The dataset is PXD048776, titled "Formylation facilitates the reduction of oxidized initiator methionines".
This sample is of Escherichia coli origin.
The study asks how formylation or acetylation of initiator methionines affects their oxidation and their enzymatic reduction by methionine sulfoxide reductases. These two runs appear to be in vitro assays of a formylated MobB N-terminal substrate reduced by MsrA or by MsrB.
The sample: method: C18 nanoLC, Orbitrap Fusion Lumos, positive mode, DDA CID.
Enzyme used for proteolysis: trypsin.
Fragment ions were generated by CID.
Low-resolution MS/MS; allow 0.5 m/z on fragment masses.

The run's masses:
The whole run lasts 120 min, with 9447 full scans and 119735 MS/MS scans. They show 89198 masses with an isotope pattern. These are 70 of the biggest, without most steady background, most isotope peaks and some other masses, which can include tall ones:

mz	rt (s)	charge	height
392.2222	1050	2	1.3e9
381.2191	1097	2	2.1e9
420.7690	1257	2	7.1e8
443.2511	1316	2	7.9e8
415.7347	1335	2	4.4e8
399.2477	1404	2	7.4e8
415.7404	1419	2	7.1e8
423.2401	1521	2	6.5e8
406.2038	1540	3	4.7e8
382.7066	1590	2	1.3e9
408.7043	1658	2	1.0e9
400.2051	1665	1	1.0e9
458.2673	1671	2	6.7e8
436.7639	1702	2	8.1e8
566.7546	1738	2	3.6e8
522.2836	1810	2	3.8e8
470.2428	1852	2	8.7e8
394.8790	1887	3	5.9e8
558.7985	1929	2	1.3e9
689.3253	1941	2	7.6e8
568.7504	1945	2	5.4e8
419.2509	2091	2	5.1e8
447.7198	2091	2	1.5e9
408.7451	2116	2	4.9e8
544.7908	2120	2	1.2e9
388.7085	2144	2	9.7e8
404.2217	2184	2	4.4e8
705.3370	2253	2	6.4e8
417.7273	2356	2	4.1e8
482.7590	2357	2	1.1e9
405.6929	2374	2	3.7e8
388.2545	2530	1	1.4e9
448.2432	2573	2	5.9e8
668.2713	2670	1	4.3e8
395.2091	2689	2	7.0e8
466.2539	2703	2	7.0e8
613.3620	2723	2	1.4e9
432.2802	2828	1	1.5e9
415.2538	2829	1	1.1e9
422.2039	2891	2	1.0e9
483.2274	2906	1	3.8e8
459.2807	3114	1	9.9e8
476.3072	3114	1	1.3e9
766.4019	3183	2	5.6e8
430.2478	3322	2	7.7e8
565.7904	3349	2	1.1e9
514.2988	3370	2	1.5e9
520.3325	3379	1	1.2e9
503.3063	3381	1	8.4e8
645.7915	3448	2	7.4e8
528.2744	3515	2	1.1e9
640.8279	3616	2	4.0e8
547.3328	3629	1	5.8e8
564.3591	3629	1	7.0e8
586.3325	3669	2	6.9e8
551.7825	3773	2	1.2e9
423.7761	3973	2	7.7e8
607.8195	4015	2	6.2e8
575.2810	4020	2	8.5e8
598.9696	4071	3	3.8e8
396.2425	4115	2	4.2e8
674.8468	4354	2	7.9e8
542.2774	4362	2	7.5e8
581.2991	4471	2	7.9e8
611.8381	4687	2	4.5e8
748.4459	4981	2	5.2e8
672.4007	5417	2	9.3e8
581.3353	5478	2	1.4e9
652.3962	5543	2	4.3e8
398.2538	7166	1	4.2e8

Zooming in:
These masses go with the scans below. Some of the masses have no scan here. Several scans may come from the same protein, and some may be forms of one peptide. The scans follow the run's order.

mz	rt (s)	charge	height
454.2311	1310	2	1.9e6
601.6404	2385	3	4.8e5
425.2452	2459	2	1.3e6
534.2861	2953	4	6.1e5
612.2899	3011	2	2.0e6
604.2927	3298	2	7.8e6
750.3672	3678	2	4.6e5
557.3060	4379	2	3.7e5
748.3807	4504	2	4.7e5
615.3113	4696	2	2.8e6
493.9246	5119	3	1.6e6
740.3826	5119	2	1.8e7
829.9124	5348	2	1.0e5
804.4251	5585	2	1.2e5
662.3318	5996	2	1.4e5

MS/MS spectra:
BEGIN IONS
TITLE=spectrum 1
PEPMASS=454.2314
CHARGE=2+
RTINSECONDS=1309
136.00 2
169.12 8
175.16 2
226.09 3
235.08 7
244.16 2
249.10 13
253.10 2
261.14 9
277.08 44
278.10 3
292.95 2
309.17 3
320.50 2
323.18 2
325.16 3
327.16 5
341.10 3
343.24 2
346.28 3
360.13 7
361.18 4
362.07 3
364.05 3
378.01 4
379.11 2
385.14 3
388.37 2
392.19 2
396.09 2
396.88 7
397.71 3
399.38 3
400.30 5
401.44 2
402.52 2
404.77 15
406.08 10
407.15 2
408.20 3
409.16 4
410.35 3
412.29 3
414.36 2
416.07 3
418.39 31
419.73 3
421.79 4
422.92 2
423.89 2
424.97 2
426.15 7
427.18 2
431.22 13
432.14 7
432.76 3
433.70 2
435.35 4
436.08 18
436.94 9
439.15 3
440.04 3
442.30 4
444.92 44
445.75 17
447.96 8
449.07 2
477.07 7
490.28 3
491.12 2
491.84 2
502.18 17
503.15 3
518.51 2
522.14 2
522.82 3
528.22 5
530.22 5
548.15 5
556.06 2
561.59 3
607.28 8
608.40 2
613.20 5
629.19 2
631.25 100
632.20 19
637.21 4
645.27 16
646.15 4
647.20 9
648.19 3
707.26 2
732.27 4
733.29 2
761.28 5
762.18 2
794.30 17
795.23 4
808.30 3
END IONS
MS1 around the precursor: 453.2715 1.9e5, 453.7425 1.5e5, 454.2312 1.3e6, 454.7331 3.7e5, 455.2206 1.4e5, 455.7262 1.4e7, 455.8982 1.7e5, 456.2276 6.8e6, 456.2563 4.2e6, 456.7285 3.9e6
Ions assigned:
mz,ion
261.14,y2
360.13,y3
431.22,y4
502.18,y5
631.25,y6
794.30,y7
277.08,b2
406.08,b3
477.07,b4
548.15,b5
647.20,b6
761.28,b7
530.22,b5-H2O
629.19,b6-H2O
249.10,a2
444.92,p-H2O^2+
407.15,b3 isotope
503.15,y5 isotope
632.20,y6 isotope
648.19,b6 isotope
762.18,b7 isotope
795.23,y7 isotope
What it could be:
1. LM[Dioxidation]EAAVNK (high)

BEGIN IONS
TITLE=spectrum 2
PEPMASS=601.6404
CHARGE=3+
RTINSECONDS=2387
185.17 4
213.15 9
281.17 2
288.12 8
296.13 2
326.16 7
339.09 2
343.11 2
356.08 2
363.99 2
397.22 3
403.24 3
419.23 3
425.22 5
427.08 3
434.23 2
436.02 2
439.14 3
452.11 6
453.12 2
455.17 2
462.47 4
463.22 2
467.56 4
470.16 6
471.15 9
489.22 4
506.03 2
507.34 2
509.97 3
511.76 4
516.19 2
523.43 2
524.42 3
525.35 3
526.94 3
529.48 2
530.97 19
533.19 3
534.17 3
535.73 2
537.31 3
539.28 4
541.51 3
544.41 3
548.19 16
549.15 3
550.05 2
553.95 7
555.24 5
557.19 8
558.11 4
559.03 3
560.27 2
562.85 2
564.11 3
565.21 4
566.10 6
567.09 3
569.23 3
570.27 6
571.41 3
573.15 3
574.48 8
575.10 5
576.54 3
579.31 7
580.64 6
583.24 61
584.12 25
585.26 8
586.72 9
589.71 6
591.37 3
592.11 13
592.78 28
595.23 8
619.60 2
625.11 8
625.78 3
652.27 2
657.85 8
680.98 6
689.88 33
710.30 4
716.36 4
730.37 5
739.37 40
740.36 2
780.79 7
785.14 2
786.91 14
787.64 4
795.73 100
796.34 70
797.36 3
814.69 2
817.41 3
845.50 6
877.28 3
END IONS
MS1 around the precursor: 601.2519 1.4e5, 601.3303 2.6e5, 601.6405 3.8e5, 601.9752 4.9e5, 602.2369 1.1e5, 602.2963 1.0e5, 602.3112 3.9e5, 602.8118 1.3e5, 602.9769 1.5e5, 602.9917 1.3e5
Ions assigned:
mz,ion
489.22,y5
652.27,y6
689.88,y13^2+
739.37,y14^2+
795.73,y15^2+
213.15,b2
326.16,b3
425.22,b4
471.15,y5-H2O
786.91,y15-H2O^2+
530.97,y15^3+ or y10^2+
What it could be:
1. IVLVETSHTGNM[Dioxidation]GSVAR (high)

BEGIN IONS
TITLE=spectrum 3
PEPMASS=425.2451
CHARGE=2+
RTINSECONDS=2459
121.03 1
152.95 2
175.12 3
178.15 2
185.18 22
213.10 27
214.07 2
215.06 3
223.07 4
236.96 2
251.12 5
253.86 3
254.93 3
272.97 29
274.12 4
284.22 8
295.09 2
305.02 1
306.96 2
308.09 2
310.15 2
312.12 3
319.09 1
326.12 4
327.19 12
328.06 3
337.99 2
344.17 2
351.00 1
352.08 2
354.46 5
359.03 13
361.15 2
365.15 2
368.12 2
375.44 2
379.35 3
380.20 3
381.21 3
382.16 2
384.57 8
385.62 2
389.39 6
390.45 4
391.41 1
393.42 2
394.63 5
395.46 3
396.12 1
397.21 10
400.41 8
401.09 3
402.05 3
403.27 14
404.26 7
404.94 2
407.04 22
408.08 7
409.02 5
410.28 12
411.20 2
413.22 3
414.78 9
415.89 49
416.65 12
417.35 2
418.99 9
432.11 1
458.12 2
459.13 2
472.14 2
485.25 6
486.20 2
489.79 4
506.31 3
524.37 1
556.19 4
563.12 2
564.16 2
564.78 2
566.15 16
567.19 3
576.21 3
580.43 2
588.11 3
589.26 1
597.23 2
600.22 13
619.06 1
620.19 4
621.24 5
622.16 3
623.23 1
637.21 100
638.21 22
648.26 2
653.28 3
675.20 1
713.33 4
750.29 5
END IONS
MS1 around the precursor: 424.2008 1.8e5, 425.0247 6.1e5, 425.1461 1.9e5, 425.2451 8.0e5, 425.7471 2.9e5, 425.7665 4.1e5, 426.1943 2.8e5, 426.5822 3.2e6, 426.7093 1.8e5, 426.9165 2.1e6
Ions assigned:
mz,ion
175.12,y1
403.27,y3
566.15,y4
637.21,y5
750.29,y6
213.10,b2
284.22,b3
576.21,b5
185.18,a2
415.89,p-H2O^2+
567.19,y4 isotope
638.21,y5 isotope
What it could be:
1. VIAYEVR (moderate)
2. VLAYEVR (very low)
The I/L forms fit the peaks equally well.

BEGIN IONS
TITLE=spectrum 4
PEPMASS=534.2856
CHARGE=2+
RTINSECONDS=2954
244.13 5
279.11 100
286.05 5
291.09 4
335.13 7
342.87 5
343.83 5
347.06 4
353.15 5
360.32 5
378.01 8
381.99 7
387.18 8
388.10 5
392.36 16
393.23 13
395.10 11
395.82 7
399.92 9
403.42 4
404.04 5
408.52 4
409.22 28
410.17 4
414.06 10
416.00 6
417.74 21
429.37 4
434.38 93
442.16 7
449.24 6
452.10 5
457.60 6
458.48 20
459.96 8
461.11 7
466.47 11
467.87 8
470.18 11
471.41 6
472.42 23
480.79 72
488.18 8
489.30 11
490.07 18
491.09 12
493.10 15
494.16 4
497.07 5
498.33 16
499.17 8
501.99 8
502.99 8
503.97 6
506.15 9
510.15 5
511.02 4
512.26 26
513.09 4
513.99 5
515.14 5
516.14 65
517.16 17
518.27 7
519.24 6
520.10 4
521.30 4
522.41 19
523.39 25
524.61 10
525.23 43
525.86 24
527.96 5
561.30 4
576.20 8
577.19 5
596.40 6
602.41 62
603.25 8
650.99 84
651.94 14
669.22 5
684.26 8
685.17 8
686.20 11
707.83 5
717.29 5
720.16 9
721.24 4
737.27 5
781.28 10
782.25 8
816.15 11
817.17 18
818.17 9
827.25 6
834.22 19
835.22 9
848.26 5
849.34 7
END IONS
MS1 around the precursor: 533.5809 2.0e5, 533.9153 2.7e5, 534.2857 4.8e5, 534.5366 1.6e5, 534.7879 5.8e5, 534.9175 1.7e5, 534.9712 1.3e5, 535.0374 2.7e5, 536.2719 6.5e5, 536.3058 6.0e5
Ions assigned: nothing assigned
What it could be: no confident match

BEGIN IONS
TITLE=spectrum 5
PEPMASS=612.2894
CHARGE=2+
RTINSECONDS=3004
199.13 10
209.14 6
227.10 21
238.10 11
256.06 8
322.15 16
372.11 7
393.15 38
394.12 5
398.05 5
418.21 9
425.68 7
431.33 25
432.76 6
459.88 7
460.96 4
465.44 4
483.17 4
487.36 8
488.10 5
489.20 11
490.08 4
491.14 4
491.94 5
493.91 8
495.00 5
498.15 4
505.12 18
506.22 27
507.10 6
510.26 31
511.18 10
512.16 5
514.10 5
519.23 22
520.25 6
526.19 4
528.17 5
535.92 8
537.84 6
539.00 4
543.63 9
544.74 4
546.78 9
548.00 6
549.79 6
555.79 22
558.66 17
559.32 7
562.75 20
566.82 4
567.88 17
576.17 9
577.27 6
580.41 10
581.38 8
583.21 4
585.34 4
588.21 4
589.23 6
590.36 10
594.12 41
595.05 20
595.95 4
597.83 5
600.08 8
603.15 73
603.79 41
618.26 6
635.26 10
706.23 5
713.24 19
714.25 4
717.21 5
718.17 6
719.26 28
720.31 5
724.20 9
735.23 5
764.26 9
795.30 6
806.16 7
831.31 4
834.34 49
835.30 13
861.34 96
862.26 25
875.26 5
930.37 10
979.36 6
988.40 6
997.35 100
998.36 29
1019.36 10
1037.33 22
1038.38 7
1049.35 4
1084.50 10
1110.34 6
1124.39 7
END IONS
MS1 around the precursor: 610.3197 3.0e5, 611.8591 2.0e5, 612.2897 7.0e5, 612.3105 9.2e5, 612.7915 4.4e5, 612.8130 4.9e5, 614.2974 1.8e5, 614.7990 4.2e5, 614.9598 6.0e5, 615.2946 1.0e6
Ions assigned:
mz,ion
322.15,y2
393.15,y3
506.22,y4
635.26,y5
764.26,y6
1037.33,y8
519.23,y8^2+
1124.39,y9
562.75,y9^2+
589.23,b5
718.17,b6
831.31,b7
1049.35,b9
489.20,y4-NH3
618.26,y5-NH3
1019.36,y8-H2O
510.26,y8-H2O^2+
603.15,p-H2O^2+
394.12,y3 isotope
490.08,y4-NH3 isotope
507.10,y4 isotope
1038.38,y8 isotope
What it could be:
1. VSC[Carbamidomethyl]P[Oxidation]EEIAFR (low)

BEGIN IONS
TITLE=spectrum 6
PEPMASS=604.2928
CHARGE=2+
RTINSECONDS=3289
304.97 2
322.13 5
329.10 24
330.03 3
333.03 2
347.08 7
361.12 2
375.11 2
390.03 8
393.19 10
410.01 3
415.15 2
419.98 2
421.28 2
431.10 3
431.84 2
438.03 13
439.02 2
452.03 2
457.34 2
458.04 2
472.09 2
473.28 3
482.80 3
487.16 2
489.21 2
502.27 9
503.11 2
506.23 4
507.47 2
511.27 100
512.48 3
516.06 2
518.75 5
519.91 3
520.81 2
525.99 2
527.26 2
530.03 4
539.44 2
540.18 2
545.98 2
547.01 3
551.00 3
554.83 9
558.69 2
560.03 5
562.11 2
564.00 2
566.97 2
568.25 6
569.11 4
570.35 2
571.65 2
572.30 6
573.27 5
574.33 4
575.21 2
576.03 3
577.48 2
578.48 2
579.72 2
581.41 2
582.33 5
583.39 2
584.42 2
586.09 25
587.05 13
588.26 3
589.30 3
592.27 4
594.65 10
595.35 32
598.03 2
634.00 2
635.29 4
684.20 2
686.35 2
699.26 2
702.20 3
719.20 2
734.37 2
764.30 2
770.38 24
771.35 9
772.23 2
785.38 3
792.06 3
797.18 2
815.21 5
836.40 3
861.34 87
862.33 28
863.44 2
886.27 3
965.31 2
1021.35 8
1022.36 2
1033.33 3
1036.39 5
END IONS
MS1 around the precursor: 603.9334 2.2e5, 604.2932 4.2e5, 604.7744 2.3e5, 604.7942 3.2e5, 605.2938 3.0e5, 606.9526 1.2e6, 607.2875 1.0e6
Ions assigned:
mz,ion
322.13,y2
393.19,y3
506.23,y4
635.29,y5
861.34,y7
1021.35,y8
511.27,y8^2+
554.83,y9^2+
347.08,b3
702.20,b6
815.21,b7
886.27,b8
1033.33,b9
489.21,y4-NH3
502.27,y8-H2O^2+
329.10,b3-H2O
684.20,b6-H2O
595.35,p-H2O^2+
862.33,y7 isotope
1022.36,y8 isotope
What it could be:
1. VSC[Carbamidomethyl]PEEIAFR (very high)

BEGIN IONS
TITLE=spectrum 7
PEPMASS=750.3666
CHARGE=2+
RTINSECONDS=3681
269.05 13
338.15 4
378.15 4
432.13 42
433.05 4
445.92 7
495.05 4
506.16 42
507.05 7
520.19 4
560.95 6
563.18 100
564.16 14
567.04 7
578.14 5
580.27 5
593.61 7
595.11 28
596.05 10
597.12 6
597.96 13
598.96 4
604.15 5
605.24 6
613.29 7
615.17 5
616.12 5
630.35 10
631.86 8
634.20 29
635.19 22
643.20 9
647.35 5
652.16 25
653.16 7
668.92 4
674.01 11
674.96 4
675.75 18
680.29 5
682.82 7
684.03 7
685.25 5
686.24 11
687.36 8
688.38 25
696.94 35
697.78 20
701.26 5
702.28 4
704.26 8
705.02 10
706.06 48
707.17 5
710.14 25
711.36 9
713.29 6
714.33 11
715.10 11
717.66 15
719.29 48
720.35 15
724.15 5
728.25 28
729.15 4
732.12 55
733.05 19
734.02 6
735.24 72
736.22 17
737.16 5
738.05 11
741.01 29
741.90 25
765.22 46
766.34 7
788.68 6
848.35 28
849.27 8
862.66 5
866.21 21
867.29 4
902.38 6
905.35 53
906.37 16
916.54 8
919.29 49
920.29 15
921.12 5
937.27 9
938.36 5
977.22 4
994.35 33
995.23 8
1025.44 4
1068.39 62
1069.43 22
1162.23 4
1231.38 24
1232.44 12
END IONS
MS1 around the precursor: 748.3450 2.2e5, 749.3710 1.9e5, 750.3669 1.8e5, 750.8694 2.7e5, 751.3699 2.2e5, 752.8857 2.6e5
Ions assigned:
mz,ion
338.15,y2
506.16,y4
563.18,y5
634.20,y6
735.24,y7
848.35,y8
905.35,y9
1068.39,y10
1231.38,y11
680.29,y12^2+
269.05,b2
432.13,b3
595.11,b4
652.16,b5
765.22,b6
866.21,b7
937.27,b8
994.35,b9
578.14,b4-NH3
919.29,b8-H2O
977.22,b9-NH3
567.04,a4
433.05,b3 isotope
507.05,y4 isotope
564.16,y5 isotope
596.05,b4 isotope
653.16,b5 isotope
736.22,y7 isotope
766.34,b6 isotope
867.29,b7 isotope
906.37,y9 isotope
938.36,b8 isotope
995.23,b9 isotope
1069.43,y10 isotope
1232.44,y11 isotope
What it could be:
1. [Delta:H(2)C(2)]-NQYYGITAGPAYR (high)

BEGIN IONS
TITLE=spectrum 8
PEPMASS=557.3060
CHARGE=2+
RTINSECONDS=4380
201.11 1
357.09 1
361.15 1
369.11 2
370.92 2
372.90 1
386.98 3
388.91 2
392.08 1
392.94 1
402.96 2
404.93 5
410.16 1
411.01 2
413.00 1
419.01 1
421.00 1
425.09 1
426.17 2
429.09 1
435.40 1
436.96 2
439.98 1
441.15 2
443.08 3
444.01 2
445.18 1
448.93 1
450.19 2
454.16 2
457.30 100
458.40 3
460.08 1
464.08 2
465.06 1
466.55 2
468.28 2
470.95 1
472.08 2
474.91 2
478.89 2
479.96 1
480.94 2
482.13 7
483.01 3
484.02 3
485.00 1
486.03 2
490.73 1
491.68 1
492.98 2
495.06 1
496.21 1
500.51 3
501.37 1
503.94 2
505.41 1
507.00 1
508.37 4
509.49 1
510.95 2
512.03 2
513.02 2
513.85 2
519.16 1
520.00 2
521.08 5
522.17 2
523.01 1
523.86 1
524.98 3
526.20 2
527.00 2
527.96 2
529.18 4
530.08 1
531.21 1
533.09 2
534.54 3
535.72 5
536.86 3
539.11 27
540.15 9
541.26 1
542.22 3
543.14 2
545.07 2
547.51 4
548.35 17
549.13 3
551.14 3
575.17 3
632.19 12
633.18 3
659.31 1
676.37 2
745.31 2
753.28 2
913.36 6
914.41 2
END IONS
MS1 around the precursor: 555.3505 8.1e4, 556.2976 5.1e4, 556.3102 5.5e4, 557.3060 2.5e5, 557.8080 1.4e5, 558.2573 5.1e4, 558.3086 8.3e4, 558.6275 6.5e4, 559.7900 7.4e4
Ions assigned:
mz,ion
575.17,y4
632.19,y5
745.31,y6
913.36,y8
457.30,y8^2+
482.13,b5
539.11,b6
753.28,b8
443.08,y3-NH3
464.08,b5-H2O
521.08,b6-H2O
454.16,a5
548.35,p-H2O^2+
483.01,b5 isotope
522.17,b6-H2O isotope
540.15,b6 isotope
633.18,y5 isotope
914.41,y8 isotope
What it could be:
1. LSPALGDVWR (very high)

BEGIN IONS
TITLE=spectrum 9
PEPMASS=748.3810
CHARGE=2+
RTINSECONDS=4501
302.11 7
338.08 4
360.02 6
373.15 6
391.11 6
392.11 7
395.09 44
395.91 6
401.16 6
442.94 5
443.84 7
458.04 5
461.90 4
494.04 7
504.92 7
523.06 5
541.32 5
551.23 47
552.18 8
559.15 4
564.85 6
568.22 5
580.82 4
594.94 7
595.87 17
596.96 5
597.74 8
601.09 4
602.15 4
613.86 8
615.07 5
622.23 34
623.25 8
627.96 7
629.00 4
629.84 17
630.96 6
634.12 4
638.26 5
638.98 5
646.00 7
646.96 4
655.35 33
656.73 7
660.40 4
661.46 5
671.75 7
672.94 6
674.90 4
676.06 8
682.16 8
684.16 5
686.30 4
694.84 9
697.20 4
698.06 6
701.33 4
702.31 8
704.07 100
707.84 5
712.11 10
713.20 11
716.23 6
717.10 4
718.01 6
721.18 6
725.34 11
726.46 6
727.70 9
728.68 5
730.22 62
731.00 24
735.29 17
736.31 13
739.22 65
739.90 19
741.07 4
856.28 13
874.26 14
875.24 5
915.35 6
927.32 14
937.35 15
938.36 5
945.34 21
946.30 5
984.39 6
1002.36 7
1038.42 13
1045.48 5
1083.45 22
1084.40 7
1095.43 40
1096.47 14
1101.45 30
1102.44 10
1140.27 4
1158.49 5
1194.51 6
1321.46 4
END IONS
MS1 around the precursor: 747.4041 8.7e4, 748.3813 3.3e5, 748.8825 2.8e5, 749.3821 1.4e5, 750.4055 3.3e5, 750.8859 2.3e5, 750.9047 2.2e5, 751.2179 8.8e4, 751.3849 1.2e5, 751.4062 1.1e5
Ions assigned:
mz,ion
338.08,y2
395.09,y3
551.23,y5
622.23,y6
735.29,y7
937.35,y8
1038.42,y9
1095.43,y10
1194.51,y11
597.74,y11^2+
655.35,y12^2+
302.11,b3
401.16,b4
458.04,b5
559.15,b6
874.26,b8
945.34,b9
1002.36,b10
1101.45,b11
1158.49,b12
1321.46,b13
856.28,b8-H2O
927.32,b9-H2O
984.39,b10-H2O
1083.45,b11-H2O
373.15,a4
739.22,p-H2O^2+
395.91,y3 isotope
552.18,y5 isotope
623.25,y6 isotope
875.24,b8 isotope
938.36,y8 isotope
946.30,b9 isotope
1084.40,b11-H2O isotope
1096.47,y10 isotope
1102.44,b11 isotope
What it could be:
1. SVDVGTW[Oxidation]IAGVGYR (high)

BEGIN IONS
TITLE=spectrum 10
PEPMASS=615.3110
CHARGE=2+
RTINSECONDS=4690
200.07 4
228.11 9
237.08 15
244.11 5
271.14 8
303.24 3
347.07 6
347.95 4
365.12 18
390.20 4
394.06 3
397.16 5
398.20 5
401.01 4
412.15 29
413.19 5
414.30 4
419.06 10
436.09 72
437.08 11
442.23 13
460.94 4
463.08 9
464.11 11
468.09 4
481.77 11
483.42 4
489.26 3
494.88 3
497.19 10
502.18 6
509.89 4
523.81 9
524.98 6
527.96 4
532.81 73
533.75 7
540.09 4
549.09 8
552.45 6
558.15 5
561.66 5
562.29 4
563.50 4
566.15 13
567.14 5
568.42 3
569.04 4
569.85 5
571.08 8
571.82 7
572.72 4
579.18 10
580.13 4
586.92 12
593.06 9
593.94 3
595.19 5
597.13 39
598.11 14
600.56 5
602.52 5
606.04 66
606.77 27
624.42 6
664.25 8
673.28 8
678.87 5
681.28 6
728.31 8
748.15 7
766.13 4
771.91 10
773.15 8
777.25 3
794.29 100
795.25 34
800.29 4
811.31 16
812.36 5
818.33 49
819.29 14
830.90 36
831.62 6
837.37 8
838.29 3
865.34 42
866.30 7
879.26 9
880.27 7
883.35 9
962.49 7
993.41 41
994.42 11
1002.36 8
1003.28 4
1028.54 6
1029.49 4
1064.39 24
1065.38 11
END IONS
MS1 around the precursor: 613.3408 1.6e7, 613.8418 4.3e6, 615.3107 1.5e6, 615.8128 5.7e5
Ions assigned:
mz,ion
237.08,y2
365.12,y3
436.09,y4
549.09,y5
818.33,y8
1002.36,y10
228.11,b2
412.15,b4
681.28,b7
794.29,b8
865.34,b9
993.41,b10
1064.39,b11
347.07,y3-H2O
419.06,y4-NH3
800.29,y8-H2O
394.06,b4-H2O
664.25,b7-NH3
777.25,b8-NH3
200.07,a2
837.37,a9
413.19,b4 isotope
437.08,y4 isotope
795.25,b8 isotope
819.29,y8 isotope
866.30,b9 isotope
994.42,b10 isotope
1003.28,y10 isotope
1065.38,b11 isotope
What it could be:
1. VQPSPDGLAQAF (very high)

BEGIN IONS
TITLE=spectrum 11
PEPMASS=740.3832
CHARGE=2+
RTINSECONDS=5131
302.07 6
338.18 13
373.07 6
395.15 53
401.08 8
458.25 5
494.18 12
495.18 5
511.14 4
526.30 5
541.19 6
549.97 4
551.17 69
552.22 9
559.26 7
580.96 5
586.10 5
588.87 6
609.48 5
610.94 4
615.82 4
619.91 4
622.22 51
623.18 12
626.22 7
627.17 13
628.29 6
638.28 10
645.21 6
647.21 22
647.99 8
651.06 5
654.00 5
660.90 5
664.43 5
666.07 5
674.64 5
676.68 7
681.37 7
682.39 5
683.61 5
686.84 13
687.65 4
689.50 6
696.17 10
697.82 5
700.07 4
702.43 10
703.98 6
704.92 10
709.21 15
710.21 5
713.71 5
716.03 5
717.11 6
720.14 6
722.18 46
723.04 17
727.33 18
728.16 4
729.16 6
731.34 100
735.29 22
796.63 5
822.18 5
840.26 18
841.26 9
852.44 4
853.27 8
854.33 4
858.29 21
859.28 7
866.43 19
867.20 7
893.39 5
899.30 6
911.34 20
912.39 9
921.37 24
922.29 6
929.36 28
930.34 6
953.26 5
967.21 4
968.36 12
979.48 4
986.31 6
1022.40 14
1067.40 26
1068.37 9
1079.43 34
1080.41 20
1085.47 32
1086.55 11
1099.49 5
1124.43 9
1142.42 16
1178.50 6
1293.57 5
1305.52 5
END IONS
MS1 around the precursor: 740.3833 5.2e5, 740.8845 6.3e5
Relative to scan 9, the neutral mass is about 16.00 Da lighter. Recurring here: scan 9's b4, b5, b6, y2, y3, y5, y6 and y7. Moved by the same mass: scan 9's b8 to 858.29, b9 to 929.36, b10 to 986.31, b11 to 1085.47, b12 to 1142.42.
Ions assigned:
mz,ion
338.18,y2
395.15,y3
494.18,y4
551.17,y5
622.22,y6
735.29,y7
921.37,y8
1022.40,y9
1079.43,y10
1178.50,y11
1293.57,y12
647.21,y12^2+
302.07,b3
401.08,b4
458.25,b5
559.26,b6
858.29,b8
929.36,b9
986.31,b10
1085.47,b11
1142.42,b12
1305.52,b13
541.19,b6-H2O
727.33,b7-H2O
840.26,b8-H2O
911.34,b9-H2O
968.36,b10-H2O
1067.40,b11-H2O
1124.43,b12-H2O
373.07,a4
731.34,p-H2O^2+
495.18,y4 isotope
552.22,y5 isotope
623.18,y6 isotope
728.16,b7-H2O isotope
841.26,b8-H2O isotope
859.28,b8 isotope
912.39,b9-H2O isotope
922.29,y8 isotope
930.34,b9 isotope
1068.37,b11-H2O isotope
1080.41,y10 isotope
1086.55,b11 isotope
What it could be:
1. SVDVGTWIAGVGYR (very high)

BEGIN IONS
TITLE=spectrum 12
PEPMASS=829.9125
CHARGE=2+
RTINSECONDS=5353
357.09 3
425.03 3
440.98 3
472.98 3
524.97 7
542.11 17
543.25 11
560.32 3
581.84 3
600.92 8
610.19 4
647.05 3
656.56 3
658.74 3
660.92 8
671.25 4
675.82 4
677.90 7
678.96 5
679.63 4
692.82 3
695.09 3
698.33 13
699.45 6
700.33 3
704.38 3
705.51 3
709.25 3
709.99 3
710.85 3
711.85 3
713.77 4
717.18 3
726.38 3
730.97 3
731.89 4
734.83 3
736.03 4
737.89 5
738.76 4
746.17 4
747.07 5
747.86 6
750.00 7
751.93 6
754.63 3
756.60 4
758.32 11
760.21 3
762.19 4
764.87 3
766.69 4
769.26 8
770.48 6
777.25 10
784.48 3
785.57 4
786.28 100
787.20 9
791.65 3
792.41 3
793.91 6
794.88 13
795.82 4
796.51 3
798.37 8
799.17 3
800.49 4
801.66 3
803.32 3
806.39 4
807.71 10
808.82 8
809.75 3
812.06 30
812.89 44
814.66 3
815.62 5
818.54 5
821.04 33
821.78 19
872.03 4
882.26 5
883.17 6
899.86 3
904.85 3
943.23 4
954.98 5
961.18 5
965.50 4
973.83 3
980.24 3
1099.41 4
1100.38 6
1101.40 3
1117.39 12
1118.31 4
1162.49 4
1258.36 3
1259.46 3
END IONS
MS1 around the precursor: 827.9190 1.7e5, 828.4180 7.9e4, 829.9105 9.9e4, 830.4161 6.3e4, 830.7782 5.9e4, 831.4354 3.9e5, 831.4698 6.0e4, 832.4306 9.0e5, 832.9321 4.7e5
Ions assigned:
mz,ion
542.11,y4
698.33,y6
769.26,y7
882.26,y8
1100.38,y9
786.28,y14^2+
777.25,b7
1117.39,b11
1099.41,b11-H2O
821.04,p-H2O^2+
821.78,p-NH3^2+
699.45,y6 isotope
1101.40,y9 isotope
1118.31,b11 isotope
What it could be:
1. SVDVGTW[Dioxidation]IAGVGYRF (high)

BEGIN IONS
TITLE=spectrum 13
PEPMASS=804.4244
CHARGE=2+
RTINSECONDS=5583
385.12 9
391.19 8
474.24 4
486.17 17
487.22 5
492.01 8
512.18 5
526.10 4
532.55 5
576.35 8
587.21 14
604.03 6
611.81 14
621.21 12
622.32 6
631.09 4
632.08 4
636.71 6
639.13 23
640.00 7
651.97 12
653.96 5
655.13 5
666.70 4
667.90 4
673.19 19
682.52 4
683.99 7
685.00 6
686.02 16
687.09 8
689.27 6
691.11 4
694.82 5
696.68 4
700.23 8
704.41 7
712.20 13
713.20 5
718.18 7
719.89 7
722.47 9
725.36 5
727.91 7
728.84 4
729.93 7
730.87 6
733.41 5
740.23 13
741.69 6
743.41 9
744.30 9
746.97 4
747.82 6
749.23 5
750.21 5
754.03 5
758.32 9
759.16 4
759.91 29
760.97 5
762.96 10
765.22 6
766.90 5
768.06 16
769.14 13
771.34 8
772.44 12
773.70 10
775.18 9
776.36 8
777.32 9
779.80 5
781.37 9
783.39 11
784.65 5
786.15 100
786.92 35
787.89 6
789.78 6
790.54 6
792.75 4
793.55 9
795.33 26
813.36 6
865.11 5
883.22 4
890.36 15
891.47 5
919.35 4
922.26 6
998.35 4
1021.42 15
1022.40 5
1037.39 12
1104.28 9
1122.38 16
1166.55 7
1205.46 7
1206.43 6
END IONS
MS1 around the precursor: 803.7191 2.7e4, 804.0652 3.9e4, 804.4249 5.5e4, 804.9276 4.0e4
Ions assigned:
mz,ion
385.12,y3
486.17,y4
587.21,y5
743.41,y7
890.36,y8
1037.39,y9
1166.55,y10
718.18,b7
922.26,b9
1021.42,b10
1122.38,b11
725.36,y7-H2O
700.23,b7-H2O
1205.46,b12-H2O
795.33,p-H2O^2+
487.22,y4 isotope
891.47,y8 isotope
1022.40,b10 isotope
1206.43,b12-H2O isotope
What it could be:
1. IDAAAEFFGVTTPIR (very high)

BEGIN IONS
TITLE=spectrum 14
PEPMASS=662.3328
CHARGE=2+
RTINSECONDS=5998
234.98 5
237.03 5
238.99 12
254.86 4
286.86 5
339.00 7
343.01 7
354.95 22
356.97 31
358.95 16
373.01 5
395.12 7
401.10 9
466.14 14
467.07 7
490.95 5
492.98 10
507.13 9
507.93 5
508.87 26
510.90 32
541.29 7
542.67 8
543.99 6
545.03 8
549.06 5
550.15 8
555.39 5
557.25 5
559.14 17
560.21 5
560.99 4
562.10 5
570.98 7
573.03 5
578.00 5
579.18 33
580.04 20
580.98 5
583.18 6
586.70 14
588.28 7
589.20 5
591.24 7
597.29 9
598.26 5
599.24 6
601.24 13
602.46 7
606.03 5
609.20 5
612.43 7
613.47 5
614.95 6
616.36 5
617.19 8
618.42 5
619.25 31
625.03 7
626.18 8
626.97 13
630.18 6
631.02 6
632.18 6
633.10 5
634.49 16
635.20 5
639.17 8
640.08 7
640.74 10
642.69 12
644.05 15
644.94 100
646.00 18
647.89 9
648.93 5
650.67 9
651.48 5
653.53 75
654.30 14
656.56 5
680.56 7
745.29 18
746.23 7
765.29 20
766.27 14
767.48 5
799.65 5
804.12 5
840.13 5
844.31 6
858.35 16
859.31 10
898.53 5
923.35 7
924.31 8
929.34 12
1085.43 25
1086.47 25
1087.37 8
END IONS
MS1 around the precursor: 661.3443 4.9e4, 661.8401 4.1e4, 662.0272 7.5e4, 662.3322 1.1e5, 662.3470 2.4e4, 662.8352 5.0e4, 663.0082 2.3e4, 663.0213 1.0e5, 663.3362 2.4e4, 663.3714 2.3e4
Compared with scan 11, this peptide measures about 156.10 Da lighter. The peaks in common include that scan's b4, b6, b8, b9 and b11. Moved by the same mass: scan 11's y3 to 238.99 (y2 here), y5 to 395.12 (y4 here), y6 to 466.14 (y5 here), y7 to 579.18 (y6 here), y8 to 765.29 (y7 here).
Ions assigned:
mz,ion
238.99,y2
395.12,y4
466.14,y5
579.18,y6
765.29,y7
923.35,y9
401.10,b4
559.14,b6
745.29,b7
858.35,b8
929.34,b9
1085.43,b11
653.53,p-H2O^2+
560.21,b6 isotope
746.23,b7 isotope
859.31,b8 isotope
What it could be:
1. SVDVGTWIAGVGY (very high)

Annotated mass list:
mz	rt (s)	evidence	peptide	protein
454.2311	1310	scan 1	LM[Dioxidation]EAAVNK	rfbA
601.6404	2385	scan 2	IVLVETSHTGNM[Dioxidation]GSVAR	trmJ
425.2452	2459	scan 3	VIAYEVR (I or L uncertain)	trmJ (or a close relative)
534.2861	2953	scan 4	unassigned	-
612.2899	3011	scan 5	VSC[Carbamidomethyl]P[Oxidation]EEIAFR (uncertain)	rfbA, if the peptide is right
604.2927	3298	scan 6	VSC[Carbamidomethyl]PEEIAFR	rfbA
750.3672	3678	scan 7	[Delta:H(2)C(2)]-NQYYGITAGPAYR	ompX
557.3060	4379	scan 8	LSPALGDVWR	yhdP
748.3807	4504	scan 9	SVDVGTW[Oxidation]IAGVGYR	ompX
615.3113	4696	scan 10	VQPSPDGLAQAF	rfbA
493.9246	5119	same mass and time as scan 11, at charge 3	SVDVGTWIAGVGYR	ompX
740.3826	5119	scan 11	SVDVGTWIAGVGYR	ompX
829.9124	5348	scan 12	SVDVGTW[Dioxidation]IAGVGYRF	ompX
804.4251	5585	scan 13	IDAAAEFFGVTTPIR	yhdP
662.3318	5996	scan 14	SVDVGTWIAGVGY	ompX

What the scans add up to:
- Scans 1, 6 and 10: 3 peptides of Glucose-1-phosphate thymidylyltransferase 1 (rfbA, P37744). These scans cover residues 82-93, 122-129 and 251-260 of its 293 residues. Scan 5 may belong here too.
- Scans 2 and 3: 2 peptides of tRNA (cytidine/uridine-2'-O-)-methyltransferase TrmJ (trmJ, Q8XA83). These scans cover residues 7-23 and 151-157 of its 245 residues. 1 of the peptides could also come from a close relative.
- Scans 7, 9, 11, 12 and 14: 4 peptides of Outer membrane protein X (ompX, P0A919). These scans cover residues 83-95 and 157-171 of its 171 residues.
- Scans 8 and 13: 2 peptides of Intermembrane phospholipid transporter YhdP (yhdP, P46474). These scans cover residues 359-368 and 1063-1077 of its 1266 residues.